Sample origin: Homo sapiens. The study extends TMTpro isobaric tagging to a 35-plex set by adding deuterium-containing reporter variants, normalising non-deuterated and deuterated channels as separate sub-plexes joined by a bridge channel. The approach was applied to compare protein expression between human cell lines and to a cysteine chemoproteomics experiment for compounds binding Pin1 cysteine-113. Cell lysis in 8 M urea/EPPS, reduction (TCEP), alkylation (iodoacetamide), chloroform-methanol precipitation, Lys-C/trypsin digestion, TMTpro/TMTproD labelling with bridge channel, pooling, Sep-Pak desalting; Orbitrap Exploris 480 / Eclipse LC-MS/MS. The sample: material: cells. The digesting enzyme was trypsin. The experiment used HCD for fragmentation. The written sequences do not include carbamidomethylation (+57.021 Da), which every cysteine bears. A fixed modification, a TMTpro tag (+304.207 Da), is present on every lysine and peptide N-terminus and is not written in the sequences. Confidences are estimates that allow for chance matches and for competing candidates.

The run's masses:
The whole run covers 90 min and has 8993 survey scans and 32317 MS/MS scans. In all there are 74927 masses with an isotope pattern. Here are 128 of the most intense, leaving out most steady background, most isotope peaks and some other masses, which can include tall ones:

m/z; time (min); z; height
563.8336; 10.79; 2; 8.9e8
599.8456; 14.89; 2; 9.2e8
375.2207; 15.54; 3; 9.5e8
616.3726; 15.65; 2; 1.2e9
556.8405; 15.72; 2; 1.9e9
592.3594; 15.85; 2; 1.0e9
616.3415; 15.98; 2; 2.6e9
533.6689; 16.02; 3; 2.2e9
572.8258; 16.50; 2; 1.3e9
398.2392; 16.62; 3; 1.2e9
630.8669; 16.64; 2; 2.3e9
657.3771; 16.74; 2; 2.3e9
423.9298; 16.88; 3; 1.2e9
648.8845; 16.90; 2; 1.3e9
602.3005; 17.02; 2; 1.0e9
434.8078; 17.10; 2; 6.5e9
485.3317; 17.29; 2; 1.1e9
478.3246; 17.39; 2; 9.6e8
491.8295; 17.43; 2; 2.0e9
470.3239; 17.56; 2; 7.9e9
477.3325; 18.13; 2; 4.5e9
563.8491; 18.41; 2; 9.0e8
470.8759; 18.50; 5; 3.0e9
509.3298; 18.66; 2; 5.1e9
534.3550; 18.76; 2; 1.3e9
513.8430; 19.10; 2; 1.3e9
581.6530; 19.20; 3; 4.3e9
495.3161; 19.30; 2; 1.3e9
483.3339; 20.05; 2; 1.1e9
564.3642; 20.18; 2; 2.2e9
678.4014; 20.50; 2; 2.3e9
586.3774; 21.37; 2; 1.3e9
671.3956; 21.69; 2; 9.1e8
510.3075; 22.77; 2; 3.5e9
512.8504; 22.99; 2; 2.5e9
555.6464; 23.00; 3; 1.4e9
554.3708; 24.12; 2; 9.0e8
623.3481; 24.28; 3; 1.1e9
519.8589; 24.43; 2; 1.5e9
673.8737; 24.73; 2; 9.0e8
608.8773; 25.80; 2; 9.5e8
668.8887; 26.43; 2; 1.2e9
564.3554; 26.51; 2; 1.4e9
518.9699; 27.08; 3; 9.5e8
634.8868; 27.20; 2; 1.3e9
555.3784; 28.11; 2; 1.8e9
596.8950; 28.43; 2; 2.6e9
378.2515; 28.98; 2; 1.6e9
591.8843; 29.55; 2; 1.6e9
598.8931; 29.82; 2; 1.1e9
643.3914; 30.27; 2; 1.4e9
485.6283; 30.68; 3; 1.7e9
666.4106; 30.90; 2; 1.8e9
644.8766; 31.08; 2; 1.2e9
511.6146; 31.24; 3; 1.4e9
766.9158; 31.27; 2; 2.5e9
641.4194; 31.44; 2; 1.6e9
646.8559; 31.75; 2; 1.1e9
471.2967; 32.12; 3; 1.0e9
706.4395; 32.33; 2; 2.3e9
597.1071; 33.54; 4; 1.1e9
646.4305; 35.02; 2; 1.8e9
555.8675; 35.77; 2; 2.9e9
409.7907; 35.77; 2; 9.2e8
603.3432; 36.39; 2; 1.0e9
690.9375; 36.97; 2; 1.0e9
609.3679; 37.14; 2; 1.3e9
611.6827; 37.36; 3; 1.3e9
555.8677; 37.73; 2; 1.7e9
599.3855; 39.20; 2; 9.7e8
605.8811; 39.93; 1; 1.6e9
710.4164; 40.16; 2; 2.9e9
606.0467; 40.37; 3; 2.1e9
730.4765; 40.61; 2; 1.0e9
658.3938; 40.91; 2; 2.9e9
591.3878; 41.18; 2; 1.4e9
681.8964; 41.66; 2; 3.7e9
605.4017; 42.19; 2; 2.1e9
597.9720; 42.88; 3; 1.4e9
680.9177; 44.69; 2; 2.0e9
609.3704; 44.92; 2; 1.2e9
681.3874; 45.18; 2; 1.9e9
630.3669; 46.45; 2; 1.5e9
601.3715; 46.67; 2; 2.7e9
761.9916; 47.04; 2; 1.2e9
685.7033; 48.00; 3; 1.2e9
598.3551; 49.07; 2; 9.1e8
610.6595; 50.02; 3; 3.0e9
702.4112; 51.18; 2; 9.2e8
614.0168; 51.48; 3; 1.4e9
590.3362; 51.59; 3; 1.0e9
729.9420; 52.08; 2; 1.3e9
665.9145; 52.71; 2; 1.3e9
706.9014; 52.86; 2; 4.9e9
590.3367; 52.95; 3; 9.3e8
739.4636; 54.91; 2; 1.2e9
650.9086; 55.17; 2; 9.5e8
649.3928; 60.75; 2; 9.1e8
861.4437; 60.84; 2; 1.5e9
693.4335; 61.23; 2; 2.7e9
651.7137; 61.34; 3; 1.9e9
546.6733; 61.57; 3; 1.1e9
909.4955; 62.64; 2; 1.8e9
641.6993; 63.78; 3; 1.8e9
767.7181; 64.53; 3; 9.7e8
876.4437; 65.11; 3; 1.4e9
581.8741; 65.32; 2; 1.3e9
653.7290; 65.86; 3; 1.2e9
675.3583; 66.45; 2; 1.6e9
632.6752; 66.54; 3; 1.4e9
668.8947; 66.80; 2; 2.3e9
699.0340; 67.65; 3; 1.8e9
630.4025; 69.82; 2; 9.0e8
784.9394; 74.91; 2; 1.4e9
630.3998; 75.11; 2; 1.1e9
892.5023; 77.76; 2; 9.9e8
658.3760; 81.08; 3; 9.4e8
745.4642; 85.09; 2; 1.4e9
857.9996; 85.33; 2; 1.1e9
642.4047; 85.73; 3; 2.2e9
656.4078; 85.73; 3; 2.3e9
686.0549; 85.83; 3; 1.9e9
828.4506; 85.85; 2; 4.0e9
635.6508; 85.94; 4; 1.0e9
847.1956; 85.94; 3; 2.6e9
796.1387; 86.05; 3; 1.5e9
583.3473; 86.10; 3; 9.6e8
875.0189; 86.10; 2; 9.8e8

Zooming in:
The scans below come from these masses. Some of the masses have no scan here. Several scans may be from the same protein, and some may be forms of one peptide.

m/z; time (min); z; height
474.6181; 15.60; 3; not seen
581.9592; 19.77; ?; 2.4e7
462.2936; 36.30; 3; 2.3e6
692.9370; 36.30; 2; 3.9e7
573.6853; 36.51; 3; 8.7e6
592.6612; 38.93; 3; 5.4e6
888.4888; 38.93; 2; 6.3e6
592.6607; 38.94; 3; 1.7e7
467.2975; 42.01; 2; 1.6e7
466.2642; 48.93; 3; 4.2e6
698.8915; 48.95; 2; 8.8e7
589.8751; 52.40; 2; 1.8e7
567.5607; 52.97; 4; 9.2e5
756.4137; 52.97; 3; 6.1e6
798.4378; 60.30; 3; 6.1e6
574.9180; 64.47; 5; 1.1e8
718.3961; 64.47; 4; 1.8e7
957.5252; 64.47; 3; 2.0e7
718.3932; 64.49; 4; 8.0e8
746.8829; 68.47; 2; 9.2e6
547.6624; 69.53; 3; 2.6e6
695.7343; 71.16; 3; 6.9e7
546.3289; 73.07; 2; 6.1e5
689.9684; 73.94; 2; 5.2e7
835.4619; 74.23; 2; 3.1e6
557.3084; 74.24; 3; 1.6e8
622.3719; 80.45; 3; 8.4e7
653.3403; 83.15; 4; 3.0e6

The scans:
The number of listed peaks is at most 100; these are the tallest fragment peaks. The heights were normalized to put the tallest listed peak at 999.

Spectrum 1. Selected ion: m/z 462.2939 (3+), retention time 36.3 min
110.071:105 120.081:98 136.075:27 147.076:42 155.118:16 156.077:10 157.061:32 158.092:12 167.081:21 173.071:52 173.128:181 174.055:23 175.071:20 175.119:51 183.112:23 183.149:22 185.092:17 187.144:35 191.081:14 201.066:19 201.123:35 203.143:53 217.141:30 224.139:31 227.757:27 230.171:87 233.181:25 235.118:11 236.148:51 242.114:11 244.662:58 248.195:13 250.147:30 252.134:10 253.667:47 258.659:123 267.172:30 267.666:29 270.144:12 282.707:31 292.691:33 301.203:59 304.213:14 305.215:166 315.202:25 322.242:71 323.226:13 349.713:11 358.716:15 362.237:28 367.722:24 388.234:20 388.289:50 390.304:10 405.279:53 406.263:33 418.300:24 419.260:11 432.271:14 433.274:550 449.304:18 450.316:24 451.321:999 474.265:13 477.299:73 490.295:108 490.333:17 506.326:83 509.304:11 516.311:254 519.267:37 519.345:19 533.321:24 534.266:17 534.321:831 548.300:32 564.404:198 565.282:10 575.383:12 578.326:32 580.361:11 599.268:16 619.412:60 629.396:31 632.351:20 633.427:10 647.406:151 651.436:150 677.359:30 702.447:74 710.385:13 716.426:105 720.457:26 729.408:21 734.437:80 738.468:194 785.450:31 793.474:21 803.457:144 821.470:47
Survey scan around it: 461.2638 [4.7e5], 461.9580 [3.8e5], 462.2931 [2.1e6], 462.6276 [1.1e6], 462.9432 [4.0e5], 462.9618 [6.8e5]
Fragment annotation:
147.076: int. SS-CO
157.061: int. SS-H2O
173.128: int. LS-CO
175.071: int. SS
183.112: int. LS-H2O
201.123: int. LS
282.707: y2^2
305.215: whole tag
405.279: a1
433.274: b1
451.321: y1
506.326: a2
516.311: b2-H2O
534.321: b2
564.404: y2
619.412: a3
629.396: b3-H2O
633.427: y3-H2O
647.406: b3
651.436: y3
716.426: b4-H2O
720.457: y4-H2O
734.437: b4
738.468: y4
793.474: a5
803.457: b5-H2O
821.470: b5
Match: QTLSSLK (99%)
From: N-acylneuraminate cytidylyltransferase (CMAS, Q8NFW8)

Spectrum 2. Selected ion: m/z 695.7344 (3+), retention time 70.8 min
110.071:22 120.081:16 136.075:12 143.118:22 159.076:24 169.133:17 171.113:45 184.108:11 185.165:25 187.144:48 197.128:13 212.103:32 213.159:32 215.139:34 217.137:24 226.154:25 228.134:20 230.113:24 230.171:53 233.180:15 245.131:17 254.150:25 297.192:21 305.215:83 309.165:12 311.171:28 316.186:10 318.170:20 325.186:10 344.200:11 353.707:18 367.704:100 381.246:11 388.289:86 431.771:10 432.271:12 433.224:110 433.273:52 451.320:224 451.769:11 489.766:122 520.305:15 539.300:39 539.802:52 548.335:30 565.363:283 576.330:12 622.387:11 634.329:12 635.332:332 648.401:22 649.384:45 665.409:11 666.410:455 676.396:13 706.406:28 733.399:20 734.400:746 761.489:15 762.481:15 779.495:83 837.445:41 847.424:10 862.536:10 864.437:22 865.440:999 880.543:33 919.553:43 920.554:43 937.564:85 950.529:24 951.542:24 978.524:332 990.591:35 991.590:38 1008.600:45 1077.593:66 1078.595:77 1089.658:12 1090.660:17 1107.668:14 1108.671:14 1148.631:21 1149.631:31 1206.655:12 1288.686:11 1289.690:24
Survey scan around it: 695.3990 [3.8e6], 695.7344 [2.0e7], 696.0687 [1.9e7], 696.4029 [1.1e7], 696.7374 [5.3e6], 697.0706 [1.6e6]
Fragment annotation:
143.118: int. VA-CO
159.076: int. GT
171.113: int. VA
185.165: int. IV-CO
187.144: int. TL-CO
197.128: int. TL-H2O
212.103: int. AGT-H2O
213.159: int. IV
215.139: int. TL
217.137: int. MI-CO
228.134: int. VAG
230.113: int. AGT
245.131: int. MI
305.215: whole tag
316.186: int. TLT
344.200: int. VMI
381.246: y4-H2O^2
431.771: y5-H2O^2
433.273: b1
451.320: y1
520.305: b2
548.335: y2-NH3
565.363: y2
635.332: b3
648.401: y3-H2O
649.384: y3-NH3
666.410: y3
676.396: y10^2
706.406: a4
734.400: b4
761.489: y4-H2O
779.495: y4
837.445: a5
847.424: b5-H2O
862.536: y5-H2O
865.440: b5
880.543: y5
919.553: y6-H2O
920.554: y6-H2O isotope
937.564: y6
950.529: a6
978.524: b6
990.591: y7-H2O
991.590: y7-H2O isotope
1008.600: y7
1077.593: b7
1078.595: b7 isotope
1089.658: y8-H2O
1107.668: y8
1108.671: y8 isotope
1148.631: b8
1288.686: b10-H2O
Match: QSDVMIVAGTLTNK (99%)
From: NADH dehydrogenase [ubiquinone] iron-sulfur protein 7, mitochondrial (NDUFS7, O75251)

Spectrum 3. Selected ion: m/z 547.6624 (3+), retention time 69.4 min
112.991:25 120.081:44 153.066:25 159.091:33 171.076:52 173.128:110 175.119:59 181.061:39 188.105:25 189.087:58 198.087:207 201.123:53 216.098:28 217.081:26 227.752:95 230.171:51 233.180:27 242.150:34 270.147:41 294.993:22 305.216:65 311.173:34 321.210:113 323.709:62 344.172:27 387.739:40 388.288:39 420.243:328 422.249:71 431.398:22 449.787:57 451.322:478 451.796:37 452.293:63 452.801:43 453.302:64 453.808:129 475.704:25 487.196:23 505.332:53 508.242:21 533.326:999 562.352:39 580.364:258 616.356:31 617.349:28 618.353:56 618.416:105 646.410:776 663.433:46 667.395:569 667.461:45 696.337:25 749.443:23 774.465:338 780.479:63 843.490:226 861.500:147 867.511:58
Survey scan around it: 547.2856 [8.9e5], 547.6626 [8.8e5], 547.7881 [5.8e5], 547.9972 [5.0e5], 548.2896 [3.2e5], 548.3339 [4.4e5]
Fragment annotation:
173.128: int. SL-CO
188.105: int. QS-CO
189.087: int. SE-CO
198.087: int. QS-H2O
201.123: int. SL
216.098: int. QS
217.081: int. SE
242.150: int. LQ
305.216: whole tag
420.243: b1
451.322: y1
505.332: a2
533.326: b2
562.352: y2-H2O
580.364: y2
618.416: a3
646.410: b3
667.395: y3
774.465: b4
780.479: y4
843.490: b5-H2O
861.500: b5
867.511: y5
Match: DLLQSLSEK (99%)
From: Regulator of G-protein signaling 20 (RGS20, O76081)

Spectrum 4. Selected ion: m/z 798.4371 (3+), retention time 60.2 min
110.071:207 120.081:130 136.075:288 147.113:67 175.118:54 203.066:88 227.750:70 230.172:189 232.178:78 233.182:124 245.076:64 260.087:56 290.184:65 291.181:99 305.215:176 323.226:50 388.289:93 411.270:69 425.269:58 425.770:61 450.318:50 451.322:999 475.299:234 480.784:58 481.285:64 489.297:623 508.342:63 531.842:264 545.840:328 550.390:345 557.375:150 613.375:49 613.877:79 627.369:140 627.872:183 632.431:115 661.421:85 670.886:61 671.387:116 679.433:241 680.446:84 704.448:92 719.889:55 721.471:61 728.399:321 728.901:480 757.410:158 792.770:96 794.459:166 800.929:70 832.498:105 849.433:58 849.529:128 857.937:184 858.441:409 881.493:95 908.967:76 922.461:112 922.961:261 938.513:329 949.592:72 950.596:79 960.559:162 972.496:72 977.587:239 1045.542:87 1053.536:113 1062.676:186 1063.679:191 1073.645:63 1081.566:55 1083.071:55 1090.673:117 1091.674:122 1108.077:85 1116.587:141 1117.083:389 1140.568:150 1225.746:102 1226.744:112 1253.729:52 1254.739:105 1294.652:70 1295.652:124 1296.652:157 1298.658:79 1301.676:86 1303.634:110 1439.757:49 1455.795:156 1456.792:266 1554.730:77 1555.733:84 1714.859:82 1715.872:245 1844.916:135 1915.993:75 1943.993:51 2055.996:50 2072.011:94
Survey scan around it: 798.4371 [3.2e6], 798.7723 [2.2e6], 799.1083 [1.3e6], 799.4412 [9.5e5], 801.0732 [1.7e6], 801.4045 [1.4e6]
Fragment annotation:
120.081: imm. F
136.075: imm. Y
203.066: int. SD
245.076: int. DE
260.087: int. SDG
305.215: whole tag
425.269: b4^2
425.770: b4^2 isotope
451.322: y1
480.784: b5-NH3^2
481.285: b5-NH3^2 isotope
489.297: b5^2
545.840: b6^2
550.390: y2
557.375: b2-NH3
627.369: b7^2
627.872: b7^2 isotope
661.421: y3-H2O
670.886: b8^2
679.433: y3
704.448: b3-NH3
719.889: b9-NH3^2
721.471: b3
728.399: b9^2
728.901: b9^2 isotope
792.770: parent-NH3^3
794.459: y4
832.498: b4-NH3
849.433: b12-NH3^2
849.529: b4
857.937: b12^2
881.493: y5
922.461: b13^2
938.513: y6
949.592: a5
950.596: a5 isotope
960.559: b5-NH3
977.587: b5
1053.536: y7
1062.676: a6
1063.679: a6 isotope
1073.645: b6-NH3
1090.673: b6
1091.674: b6 isotope
1140.568: y8
1225.746: a7
1226.744: a7 isotope
1253.729: b7
1303.634: y9
1455.795: b9
1456.792: b9 isotope
1714.859: b12
Match: RLFQQIYSDGSDEVK (99%)
From: Protein SGT1 homolog (SUGT1, Q9Y2Z0)

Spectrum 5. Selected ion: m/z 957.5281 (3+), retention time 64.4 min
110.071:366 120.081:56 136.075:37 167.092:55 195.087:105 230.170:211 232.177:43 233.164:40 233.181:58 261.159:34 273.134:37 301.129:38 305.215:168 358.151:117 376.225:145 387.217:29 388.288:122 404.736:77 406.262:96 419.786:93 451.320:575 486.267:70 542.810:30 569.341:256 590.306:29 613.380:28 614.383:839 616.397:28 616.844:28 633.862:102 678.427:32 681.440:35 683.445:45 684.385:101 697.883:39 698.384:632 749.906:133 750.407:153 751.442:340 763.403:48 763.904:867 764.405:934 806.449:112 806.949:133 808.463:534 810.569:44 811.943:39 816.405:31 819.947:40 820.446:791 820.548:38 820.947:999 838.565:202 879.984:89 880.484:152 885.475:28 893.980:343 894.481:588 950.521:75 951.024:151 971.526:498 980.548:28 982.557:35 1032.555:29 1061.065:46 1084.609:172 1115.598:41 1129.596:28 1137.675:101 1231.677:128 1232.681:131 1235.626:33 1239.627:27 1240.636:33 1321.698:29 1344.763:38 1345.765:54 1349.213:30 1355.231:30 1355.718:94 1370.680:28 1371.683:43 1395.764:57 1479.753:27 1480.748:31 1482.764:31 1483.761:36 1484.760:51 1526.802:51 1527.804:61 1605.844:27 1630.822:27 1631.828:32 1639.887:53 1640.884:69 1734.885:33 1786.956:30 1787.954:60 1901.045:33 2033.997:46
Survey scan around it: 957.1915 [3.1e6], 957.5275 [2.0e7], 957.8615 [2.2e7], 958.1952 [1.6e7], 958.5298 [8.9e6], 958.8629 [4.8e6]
Fragment annotation:
110.071: imm. H
120.081: imm. F
136.075: imm. Y
167.092: int. GH-CO
195.087: int. GH
233.164: int. LF-CO
261.159: int. LF
273.134: int. HY-CO
301.129: int. HY
305.215: whole tag
358.151: int. YGH
376.225: y3^2
404.736: y4^2
406.262: b1
419.786: b2^2
451.320: y1
486.267: y5^2
542.810: y6^2
569.341: b5^2
614.383: y2
633.862: b6^2
698.384: b7^2
751.442: y3
763.904: b8^2
764.405: b8^2 isotope
808.463: y4
810.569: a2
820.446: b9^2
820.548: b2-H2O
820.947: b9^2 isotope
838.565: b2
885.475: b10-NH3^2
893.980: b10^2
894.481: b10^2 isotope
950.521: b11^2
951.024: b11^2 isotope
971.526: y5
1084.609: y6
1137.675: b5
1231.677: y7
1232.681: y7 isotope
1344.763: y8
1345.765: y8 isotope
1395.764: b7
1526.802: b8
1527.804: b8 isotope
1639.887: b9
1640.884: b9 isotope
1786.956: b10
1787.954: b10 isotope
Match: TKPSDEEMLFIYGHYK (99%)
From: Acyl-CoA-binding protein (DBI, P07108)

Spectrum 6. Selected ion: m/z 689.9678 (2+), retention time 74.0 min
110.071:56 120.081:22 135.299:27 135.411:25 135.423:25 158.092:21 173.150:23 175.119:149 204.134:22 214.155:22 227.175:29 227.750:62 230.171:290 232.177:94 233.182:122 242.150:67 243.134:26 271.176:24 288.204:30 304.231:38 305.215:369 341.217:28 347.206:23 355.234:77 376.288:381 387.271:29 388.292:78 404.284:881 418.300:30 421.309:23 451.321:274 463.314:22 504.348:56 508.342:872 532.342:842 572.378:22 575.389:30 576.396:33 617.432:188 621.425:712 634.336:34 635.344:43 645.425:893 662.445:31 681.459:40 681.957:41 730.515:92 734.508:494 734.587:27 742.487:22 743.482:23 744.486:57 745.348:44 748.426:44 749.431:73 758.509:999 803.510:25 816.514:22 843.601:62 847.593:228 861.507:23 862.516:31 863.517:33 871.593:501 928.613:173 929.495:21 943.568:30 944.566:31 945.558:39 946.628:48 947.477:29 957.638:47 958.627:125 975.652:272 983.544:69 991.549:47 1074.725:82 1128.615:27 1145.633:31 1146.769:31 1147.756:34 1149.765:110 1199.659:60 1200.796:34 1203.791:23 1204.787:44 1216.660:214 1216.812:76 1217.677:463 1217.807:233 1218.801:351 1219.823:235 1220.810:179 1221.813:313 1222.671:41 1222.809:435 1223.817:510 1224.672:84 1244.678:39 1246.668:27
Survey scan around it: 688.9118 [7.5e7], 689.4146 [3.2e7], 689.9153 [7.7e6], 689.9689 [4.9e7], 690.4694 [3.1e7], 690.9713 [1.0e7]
Fragment annotation:
214.155: int. QL-CO
227.175: int. LL
242.150: int. QL
305.215: whole tag
355.234: int. QLL
376.288: a1
404.284: b1
451.321: y1
504.348: a2
508.342: y2
532.342: b2
617.432: a3
621.425: y3
645.425: b3
681.459: parent-NH3^2
681.957: parent-NH3^2 isotope
730.515: a4
734.508: y4
758.509: b4
843.601: a5
847.593: y5
871.593: b5
928.613: b6
958.627: y6-NH3
975.652: y6
Match: VQLLLGK (98%)
From: DNA-directed RNA polymerase III subunit RPC4 (POLR3D, P05423)

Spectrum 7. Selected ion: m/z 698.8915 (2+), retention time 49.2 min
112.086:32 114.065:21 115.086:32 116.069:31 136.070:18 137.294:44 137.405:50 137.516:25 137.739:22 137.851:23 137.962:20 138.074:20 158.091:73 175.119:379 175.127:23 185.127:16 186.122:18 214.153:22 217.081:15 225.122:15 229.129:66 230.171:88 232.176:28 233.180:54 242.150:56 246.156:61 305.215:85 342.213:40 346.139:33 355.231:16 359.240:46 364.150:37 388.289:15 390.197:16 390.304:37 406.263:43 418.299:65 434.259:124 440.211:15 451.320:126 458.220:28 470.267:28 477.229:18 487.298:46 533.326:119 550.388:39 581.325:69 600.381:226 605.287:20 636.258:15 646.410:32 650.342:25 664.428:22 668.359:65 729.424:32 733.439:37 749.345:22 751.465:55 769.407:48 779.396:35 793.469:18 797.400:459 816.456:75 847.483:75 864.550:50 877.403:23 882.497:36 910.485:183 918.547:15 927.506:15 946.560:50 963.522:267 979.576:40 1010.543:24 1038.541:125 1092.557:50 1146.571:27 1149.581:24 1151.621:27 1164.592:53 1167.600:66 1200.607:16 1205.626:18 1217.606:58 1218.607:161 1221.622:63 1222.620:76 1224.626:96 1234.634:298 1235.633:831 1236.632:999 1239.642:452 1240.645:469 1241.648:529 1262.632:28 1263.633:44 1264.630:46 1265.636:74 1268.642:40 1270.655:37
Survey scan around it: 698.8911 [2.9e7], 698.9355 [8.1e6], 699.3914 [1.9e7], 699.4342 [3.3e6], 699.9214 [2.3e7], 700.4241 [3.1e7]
Fragment annotation:
112.086: imm. R-NH3
158.091: y1-NH3
175.119: y1
229.129: y2-NH3
246.156: y2
305.215: whole tag
342.213: y3-NH3
346.139: int. FSE-H2O
355.231: int. IQL
359.240: y3
364.150: int. FSE
406.263: a1
434.259: b1
470.267: y4-NH3
487.298: y4
581.325: b2
600.381: y5
650.342: b3-H2O
668.359: b3
729.424: y6
769.407: a4
779.396: b4-H2O
797.400: b4
816.456: y7
910.485: b5
963.522: y8
1010.543: a6
1038.541: b6
1151.621: b7
1205.626: b8-NH3
Match: EFSEIQLAR (99%)
From: Monofunctional C1-tetrahydrofolate synthase, mitochondrial (MTHFD1L, Q6UB35)

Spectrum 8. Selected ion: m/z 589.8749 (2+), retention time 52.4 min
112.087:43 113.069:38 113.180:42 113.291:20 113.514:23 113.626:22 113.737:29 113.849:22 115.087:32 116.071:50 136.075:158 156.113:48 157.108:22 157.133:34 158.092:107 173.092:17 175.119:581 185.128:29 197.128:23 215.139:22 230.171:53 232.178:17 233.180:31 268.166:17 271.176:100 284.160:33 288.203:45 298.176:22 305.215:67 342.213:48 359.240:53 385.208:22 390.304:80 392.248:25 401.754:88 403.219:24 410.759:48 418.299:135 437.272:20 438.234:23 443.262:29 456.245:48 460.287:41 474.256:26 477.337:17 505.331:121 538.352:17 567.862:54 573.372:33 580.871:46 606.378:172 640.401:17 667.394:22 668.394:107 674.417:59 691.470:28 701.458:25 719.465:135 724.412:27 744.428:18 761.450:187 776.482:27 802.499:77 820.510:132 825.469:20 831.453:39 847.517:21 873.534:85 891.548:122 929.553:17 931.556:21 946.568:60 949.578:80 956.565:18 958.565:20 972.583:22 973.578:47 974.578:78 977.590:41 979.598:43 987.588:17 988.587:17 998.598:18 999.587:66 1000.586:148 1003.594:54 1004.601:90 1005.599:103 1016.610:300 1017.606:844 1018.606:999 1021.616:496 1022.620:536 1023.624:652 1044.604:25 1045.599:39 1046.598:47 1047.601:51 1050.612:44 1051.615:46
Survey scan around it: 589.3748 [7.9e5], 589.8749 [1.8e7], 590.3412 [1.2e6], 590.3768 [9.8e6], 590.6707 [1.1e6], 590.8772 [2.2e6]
Fragment annotation:
112.087: imm. R-NH3
157.108: y1-H2O
158.092: y1-NH3
175.119: y1
271.176: y2-NH3
288.203: y2
305.215: whole tag
342.213: y3-NH3
359.240: y3
390.304: a1
403.219: int. STLT
418.299: b1
443.262: y4-NH3
460.287: y4
477.337: a2
505.331: b2
573.372: y5
580.871: parent-H2O^2
606.378: b3
674.417: y6
691.470: a4
701.458: b4-H2O
719.465: b4
744.428: y7-NH3
761.450: y7
802.499: b5-H2O
820.510: b5
873.534: b6-H2O
891.548: b6
Match: ISTLTALR (99%)
From: FAST kinase domain-containing protein 2, mitochondrial (FASTKD2, Q9NYY8)

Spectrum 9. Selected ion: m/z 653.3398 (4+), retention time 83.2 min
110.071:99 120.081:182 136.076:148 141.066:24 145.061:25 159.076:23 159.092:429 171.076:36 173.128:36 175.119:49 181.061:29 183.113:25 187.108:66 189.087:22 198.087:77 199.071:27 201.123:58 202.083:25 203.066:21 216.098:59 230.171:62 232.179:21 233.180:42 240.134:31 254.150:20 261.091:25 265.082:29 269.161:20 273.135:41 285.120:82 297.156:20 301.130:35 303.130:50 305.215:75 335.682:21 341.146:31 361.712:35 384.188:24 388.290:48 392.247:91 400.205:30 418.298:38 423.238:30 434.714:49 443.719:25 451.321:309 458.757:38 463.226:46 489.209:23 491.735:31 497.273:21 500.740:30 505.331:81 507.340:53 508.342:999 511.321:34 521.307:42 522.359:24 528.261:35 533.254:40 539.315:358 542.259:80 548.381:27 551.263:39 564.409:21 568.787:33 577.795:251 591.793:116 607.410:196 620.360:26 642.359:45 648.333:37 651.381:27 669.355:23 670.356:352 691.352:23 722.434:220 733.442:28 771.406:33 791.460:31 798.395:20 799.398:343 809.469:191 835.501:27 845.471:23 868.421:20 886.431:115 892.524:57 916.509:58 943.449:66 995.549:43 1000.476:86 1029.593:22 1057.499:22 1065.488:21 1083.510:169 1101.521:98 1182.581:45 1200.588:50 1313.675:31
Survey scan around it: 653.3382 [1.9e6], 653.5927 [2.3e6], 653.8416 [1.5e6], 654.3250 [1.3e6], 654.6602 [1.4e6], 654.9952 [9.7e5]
Fragment annotation:
120.081: imm. F
141.066: int. GT-H2O
145.061: int. SG
159.076: int. GT
159.092: imm. W
171.076: int. ST-H2O
173.128: int. TV-CO
183.113: int. TV-H2O
189.087: int. ST
198.087: int. TN-H2O
201.123: int. TV
202.083: int. SGG
203.066: int. SD
216.098: int. TN
261.091: int. ME
273.135: int. NW-CO
285.120: int. STN-H2O
301.130: int. NW
303.130: int. STN
305.215: whole tag
392.247: b1
451.321: y1
489.209: int. STNW
508.342: y2
511.321: a2
521.307: b2-H2O
539.315: b2
607.410: y3
642.359: a3
670.356: b3
722.434: y4
771.406: a4
791.460: y5-H2O
799.398: b4
809.469: y5
868.421: b5-H2O
886.431: b5
943.449: b6
995.549: y6
1000.476: b7
1083.510: b8-H2O
1101.521: b8
1182.581: b9-H2O
1200.588: b9
1313.675: b10
Match: SFMESGGTVLSTNWSDVGK (99%)
From: Protein SGT1 homolog (SUGT1, Q9Y2Z0)

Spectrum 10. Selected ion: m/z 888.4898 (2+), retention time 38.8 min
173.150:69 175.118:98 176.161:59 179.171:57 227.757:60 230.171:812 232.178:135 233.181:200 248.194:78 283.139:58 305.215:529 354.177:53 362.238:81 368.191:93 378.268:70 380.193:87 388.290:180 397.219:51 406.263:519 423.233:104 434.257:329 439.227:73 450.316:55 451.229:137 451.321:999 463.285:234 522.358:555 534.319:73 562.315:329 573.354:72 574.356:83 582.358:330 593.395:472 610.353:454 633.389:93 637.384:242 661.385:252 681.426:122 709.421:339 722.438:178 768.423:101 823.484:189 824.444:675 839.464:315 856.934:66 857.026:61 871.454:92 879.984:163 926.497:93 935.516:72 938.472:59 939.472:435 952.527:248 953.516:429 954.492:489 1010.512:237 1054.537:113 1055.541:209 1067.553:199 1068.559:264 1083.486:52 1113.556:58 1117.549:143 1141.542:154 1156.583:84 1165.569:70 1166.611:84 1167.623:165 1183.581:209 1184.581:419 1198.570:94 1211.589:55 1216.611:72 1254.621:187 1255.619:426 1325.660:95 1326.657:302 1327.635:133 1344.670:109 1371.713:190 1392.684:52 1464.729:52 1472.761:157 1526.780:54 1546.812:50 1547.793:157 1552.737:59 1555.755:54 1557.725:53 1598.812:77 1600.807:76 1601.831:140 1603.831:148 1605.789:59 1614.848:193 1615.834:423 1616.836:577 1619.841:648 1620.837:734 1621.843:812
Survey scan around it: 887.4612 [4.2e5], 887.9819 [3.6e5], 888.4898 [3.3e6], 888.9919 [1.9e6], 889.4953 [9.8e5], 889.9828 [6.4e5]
Fragment annotation:
305.215: whole tag
378.268: a1
406.263: b1
451.321: y1
463.285: b2
522.358: y2
582.358: a3
593.395: y3
610.353: b3
681.426: a4
709.421: b4
722.438: y4
823.484: y5
824.444: b5
879.984: parent-NH3^2
952.527: y6
1054.537: b7
1067.553: y7
1068.559: y7 isotope
1165.569: b8-H2O
1183.581: b8
1254.621: b9
1325.660: b10
Match: TGFVDETEAAK (99%)
From: FIGNL1-interacting regulator of recombination and mitosis (FIRRM, Q9NSG2)

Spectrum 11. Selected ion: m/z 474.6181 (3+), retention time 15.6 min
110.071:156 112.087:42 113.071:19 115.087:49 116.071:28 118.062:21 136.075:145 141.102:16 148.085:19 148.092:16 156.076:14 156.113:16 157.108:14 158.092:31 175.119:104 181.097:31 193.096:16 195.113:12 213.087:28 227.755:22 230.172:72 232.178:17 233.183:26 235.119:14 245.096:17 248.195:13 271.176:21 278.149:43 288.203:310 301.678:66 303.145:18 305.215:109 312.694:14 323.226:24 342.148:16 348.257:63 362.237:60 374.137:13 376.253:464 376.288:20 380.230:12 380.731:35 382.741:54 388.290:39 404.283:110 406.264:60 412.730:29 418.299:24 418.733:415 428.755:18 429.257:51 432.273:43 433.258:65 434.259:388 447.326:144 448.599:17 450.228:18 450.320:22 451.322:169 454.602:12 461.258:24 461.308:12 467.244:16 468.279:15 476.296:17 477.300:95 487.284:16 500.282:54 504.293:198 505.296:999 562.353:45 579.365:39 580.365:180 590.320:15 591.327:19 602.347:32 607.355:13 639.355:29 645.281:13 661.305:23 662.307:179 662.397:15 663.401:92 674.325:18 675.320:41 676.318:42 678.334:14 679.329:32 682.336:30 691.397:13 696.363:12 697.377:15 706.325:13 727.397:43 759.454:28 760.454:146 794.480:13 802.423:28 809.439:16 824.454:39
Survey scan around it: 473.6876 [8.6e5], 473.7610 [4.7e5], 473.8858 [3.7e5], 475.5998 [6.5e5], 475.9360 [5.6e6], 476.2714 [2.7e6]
Fragment annotation: none
Match: no reliable match

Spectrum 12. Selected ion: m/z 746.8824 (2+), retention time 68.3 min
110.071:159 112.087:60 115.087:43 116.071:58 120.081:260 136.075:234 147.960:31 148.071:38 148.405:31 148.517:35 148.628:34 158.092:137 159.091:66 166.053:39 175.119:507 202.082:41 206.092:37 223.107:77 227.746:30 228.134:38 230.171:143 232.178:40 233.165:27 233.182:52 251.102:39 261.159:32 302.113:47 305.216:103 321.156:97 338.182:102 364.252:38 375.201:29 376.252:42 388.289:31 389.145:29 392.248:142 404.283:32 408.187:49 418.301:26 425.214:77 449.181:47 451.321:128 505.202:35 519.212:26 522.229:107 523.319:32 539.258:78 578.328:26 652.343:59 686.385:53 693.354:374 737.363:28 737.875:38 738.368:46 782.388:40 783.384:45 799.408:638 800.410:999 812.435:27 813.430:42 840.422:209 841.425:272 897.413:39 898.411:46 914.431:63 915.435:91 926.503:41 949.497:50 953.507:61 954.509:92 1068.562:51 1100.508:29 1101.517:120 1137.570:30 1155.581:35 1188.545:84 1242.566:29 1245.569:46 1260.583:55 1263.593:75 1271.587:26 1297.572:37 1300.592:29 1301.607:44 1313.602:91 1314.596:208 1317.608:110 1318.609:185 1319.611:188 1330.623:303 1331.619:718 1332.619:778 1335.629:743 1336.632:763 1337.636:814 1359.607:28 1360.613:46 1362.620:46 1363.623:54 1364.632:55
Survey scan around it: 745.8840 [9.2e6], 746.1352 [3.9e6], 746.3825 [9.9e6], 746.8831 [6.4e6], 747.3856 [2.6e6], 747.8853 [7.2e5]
Fragment annotation:
112.087: imm. R-NH3
120.081: imm. F
136.075: imm. Y
158.092: y1-NH3
159.091: imm. W
175.119: y1
305.216: whole tag
321.156: y2-NH3
338.182: y2
364.252: a1
375.201: int. FLN
392.248: b1
408.187: y3-NH3
425.214: y3
449.181: int. WDF
522.229: y4-NH3
539.258: y4
578.328: b2
652.343: y5
693.354: b3
737.875: parent-NH3^2
782.388: y6-NH3
783.384: y6-NH3 isotope
799.408: y6
800.410: y6 isotope
840.422: b4
841.425: b4 isotope
897.413: y7-NH3
898.411: y7-NH3 isotope
914.431: y7
915.435: y7 isotope
953.507: b5
954.509: b5 isotope
1100.508: y8
1101.517: y8 isotope
Match: SWDFLNSYR picked at isotope +1 (99%)
From: Rap guanine nucleotide exchange factor 6 (RAPGEF6, Q8TEU7)

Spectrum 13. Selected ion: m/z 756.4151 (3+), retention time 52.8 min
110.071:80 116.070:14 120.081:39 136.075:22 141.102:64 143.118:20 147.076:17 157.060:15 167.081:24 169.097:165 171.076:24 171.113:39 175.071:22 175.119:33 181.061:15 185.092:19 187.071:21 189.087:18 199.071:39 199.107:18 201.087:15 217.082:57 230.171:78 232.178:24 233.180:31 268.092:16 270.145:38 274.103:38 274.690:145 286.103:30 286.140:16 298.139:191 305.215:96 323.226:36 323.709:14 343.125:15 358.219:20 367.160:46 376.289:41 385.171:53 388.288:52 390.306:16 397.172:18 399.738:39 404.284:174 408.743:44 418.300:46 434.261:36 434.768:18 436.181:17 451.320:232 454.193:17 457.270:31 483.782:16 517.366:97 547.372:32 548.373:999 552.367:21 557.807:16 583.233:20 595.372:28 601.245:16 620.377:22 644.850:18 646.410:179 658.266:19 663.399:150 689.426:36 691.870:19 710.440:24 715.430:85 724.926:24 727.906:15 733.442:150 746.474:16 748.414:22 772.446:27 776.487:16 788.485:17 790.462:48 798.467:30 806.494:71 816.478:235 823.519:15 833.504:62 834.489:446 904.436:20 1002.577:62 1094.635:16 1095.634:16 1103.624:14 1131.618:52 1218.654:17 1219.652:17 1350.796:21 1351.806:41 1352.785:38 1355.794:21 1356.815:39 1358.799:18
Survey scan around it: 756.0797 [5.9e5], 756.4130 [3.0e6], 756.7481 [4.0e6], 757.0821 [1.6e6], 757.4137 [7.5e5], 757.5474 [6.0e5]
Fragment annotation:
141.102: int. PA-CO
143.118: int. GL-CO
147.076: int. SS-CO
157.060: int. SS-H2O
169.097: int. PA
171.076: int. ST-H2O
171.113: int. GL
175.071: int. SS
187.071: int. EG
189.087: int. ST
199.071: int. ES-H2O
199.107: int. TP
201.087: int. AE
217.082: int. ES
270.145: int. TPA
274.103: int. SEG
274.690: y2^2
286.140: int. STP
298.139: int. PAE
305.215: whole tag
376.289: a1
385.171: int. PAES
404.284: b1
408.743: y5-NH3^2
451.320: y1
517.366: b2
548.373: y2
601.245: int. PAESSE
646.410: b3
663.399: y3
715.430: b4-H2O
733.442: b4
776.487: y4
806.494: a5
816.478: b5-H2O
833.504: y5
834.489: b5
1002.577: b7
1103.624: a8
1131.618: b8
1218.654: b9
1219.652: b9 isotope
Match: VLESTPAESSEGLDPK (99%)
From: Rap guanine nucleotide exchange factor 6 (RAPGEF6, Q8TEU7)

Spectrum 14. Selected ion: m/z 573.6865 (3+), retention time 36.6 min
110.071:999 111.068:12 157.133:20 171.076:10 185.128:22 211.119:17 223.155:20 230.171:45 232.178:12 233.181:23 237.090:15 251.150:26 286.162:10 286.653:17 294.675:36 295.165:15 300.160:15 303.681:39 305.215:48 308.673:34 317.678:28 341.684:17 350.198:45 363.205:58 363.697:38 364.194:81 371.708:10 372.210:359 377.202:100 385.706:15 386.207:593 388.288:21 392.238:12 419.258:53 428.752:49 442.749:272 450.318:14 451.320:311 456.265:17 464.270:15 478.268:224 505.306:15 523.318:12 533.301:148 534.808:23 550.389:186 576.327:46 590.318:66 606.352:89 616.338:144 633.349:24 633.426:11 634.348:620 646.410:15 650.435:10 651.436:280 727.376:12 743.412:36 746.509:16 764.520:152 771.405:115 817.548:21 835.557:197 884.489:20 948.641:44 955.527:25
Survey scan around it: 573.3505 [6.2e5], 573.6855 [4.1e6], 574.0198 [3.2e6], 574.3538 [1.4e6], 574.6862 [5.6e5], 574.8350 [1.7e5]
Fragment annotation:
110.071: imm. H
157.133: int. LA-CO
185.128: int. LA
223.155: int. HL-CO
251.150: int. HL
305.215: whole tag
377.202: b4-H2O^2
386.207: b4^2
419.258: b1
442.749: b5^2
451.320: y1
478.268: b6^2
505.306: a2
533.301: b2
534.808: b7^2
550.389: y2
576.327: b8-H2O^2
606.352: a3
616.338: b3-H2O
633.426: y3-H2O
634.348: b3
651.436: y3
743.412: a4
746.509: y4-H2O
764.520: y4
771.405: b4
817.548: y5-H2O
835.557: y5
884.489: b5
948.641: y6
955.527: b6
Match: NNTHLALTVK (99%)
From: Rap guanine nucleotide exchange factor 6 (RAPGEF6, Q8TEU7)

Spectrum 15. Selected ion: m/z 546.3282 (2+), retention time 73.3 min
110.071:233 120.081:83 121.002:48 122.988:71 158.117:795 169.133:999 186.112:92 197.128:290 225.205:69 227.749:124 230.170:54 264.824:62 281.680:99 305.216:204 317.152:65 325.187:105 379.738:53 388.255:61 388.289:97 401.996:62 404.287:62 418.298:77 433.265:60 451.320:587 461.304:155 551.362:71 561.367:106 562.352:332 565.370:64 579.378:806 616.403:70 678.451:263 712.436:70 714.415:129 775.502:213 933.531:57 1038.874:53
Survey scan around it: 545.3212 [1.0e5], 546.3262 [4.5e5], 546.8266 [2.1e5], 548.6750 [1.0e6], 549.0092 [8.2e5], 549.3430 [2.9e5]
Fragment annotation: none
Match: unidentified

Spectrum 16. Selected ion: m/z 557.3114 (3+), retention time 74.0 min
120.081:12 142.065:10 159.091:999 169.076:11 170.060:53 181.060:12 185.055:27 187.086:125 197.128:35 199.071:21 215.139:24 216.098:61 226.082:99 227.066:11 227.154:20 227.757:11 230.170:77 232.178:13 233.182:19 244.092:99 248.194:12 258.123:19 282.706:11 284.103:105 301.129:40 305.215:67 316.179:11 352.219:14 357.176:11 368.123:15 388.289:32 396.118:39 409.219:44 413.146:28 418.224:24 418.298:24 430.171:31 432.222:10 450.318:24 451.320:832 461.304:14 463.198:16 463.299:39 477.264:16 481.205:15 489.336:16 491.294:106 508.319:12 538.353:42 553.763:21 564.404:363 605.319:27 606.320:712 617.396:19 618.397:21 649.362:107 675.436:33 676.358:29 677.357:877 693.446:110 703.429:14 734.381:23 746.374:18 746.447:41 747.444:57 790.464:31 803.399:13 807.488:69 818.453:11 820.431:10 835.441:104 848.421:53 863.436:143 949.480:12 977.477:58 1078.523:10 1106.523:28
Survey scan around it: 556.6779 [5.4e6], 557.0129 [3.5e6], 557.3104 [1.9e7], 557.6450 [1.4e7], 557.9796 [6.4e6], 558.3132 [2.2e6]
Fragment annotation:
159.091: imm. W
216.098: int. NE-CO
226.082: int. NE-H2O
244.092: int. NE
258.123: int. AW
282.706: y2^2
301.129: int. WN
305.215: whole tag
357.176: int. NEL
430.171: int. WNE
451.320: y1
463.299: a1
491.294: b1
564.404: y2
606.320: b2
649.362: a3
675.436: y3-H2O
677.357: b3
693.446: y3
790.464: y4-NH3
807.488: y4
835.441: a4
863.436: b4
949.480: a5
977.477: b5
1078.523: a6
1106.523: b6
Match: WDAWNELK (99%)
From: Acyl-CoA-binding protein (DBI, P07108)

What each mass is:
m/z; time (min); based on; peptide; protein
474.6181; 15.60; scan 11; unknown; -
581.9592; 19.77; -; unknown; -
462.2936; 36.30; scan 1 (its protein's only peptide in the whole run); QTLSSLK; CMAS (rests on one peptide)
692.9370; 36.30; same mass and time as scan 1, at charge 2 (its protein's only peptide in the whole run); QTLSSLK; CMAS (rests on one peptide)
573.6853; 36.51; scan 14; NNTHLALTVK; RAPGEF6
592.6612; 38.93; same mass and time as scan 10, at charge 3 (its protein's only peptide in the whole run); TGFVDETEAAK; FIRRM (rests on one peptide)
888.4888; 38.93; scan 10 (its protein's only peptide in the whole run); TGFVDETEAAK; FIRRM (rests on one peptide)
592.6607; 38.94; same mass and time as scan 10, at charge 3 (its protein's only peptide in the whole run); TGFVDETEAAK; FIRRM (rests on one peptide)
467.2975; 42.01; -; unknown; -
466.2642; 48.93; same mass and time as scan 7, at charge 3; EFSEIQLAR; MTHFD1L
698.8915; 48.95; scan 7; EFSEIQLAR; MTHFD1L
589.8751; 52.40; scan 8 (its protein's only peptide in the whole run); ISTLTALR; FASTKD2 (rests on one peptide)
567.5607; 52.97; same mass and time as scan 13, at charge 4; VLESTPAESSEGLDPK; RAPGEF6
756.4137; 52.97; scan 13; VLESTPAESSEGLDPK; RAPGEF6
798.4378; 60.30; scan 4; RLFQQIYSDGSDEVK; SUGT1
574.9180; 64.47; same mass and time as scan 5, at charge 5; TKPSDEEMLFIYGHYK; DBI
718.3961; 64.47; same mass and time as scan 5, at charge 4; TKPSDEEMLFIYGHYK; DBI
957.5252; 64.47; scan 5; TKPSDEEMLFIYGHYK; DBI
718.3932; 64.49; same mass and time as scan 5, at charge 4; TKPSDEEMLFIYGHYK; DBI
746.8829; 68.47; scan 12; SWDFLNSYR picked at isotope +1; RAPGEF6
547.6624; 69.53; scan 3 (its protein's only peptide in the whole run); DLLQSLSEK; RGS20 (rests on one peptide)
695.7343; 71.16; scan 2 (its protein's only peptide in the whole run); QSDVMIVAGTLTNK; NDUFS7 (rests on one peptide)
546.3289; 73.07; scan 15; unknown; -
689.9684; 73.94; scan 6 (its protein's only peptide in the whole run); VQLLLGK; POLR3D (rests on one peptide)
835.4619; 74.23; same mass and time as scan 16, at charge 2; WDAWNELK; DBI
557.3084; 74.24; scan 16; WDAWNELK; DBI
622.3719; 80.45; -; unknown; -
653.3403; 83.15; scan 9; SFMESGGTVLSTNWSDVGK; SUGT1

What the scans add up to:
- Scans 4 and 9: 2 peptides of Protein SGT1 homolog (SUGT1, Q9Y2Z0). These scans cover residues 311-325 and 331-349 of its 365 residues.
- Scans 5 and 16: 2 peptides of Acyl-CoA-binding protein (DBI, P07108). These scans cover residues 18-33 and 56-63 of its 87 residues.
- Scans 12, 13 and 14: 3 peptides of Rap guanine nucleotide exchange factor 6 (RAPGEF6, Q8TEU7). These scans cover residues 600-609, 1384-1392 and 1454-1469 of its 1601 residues.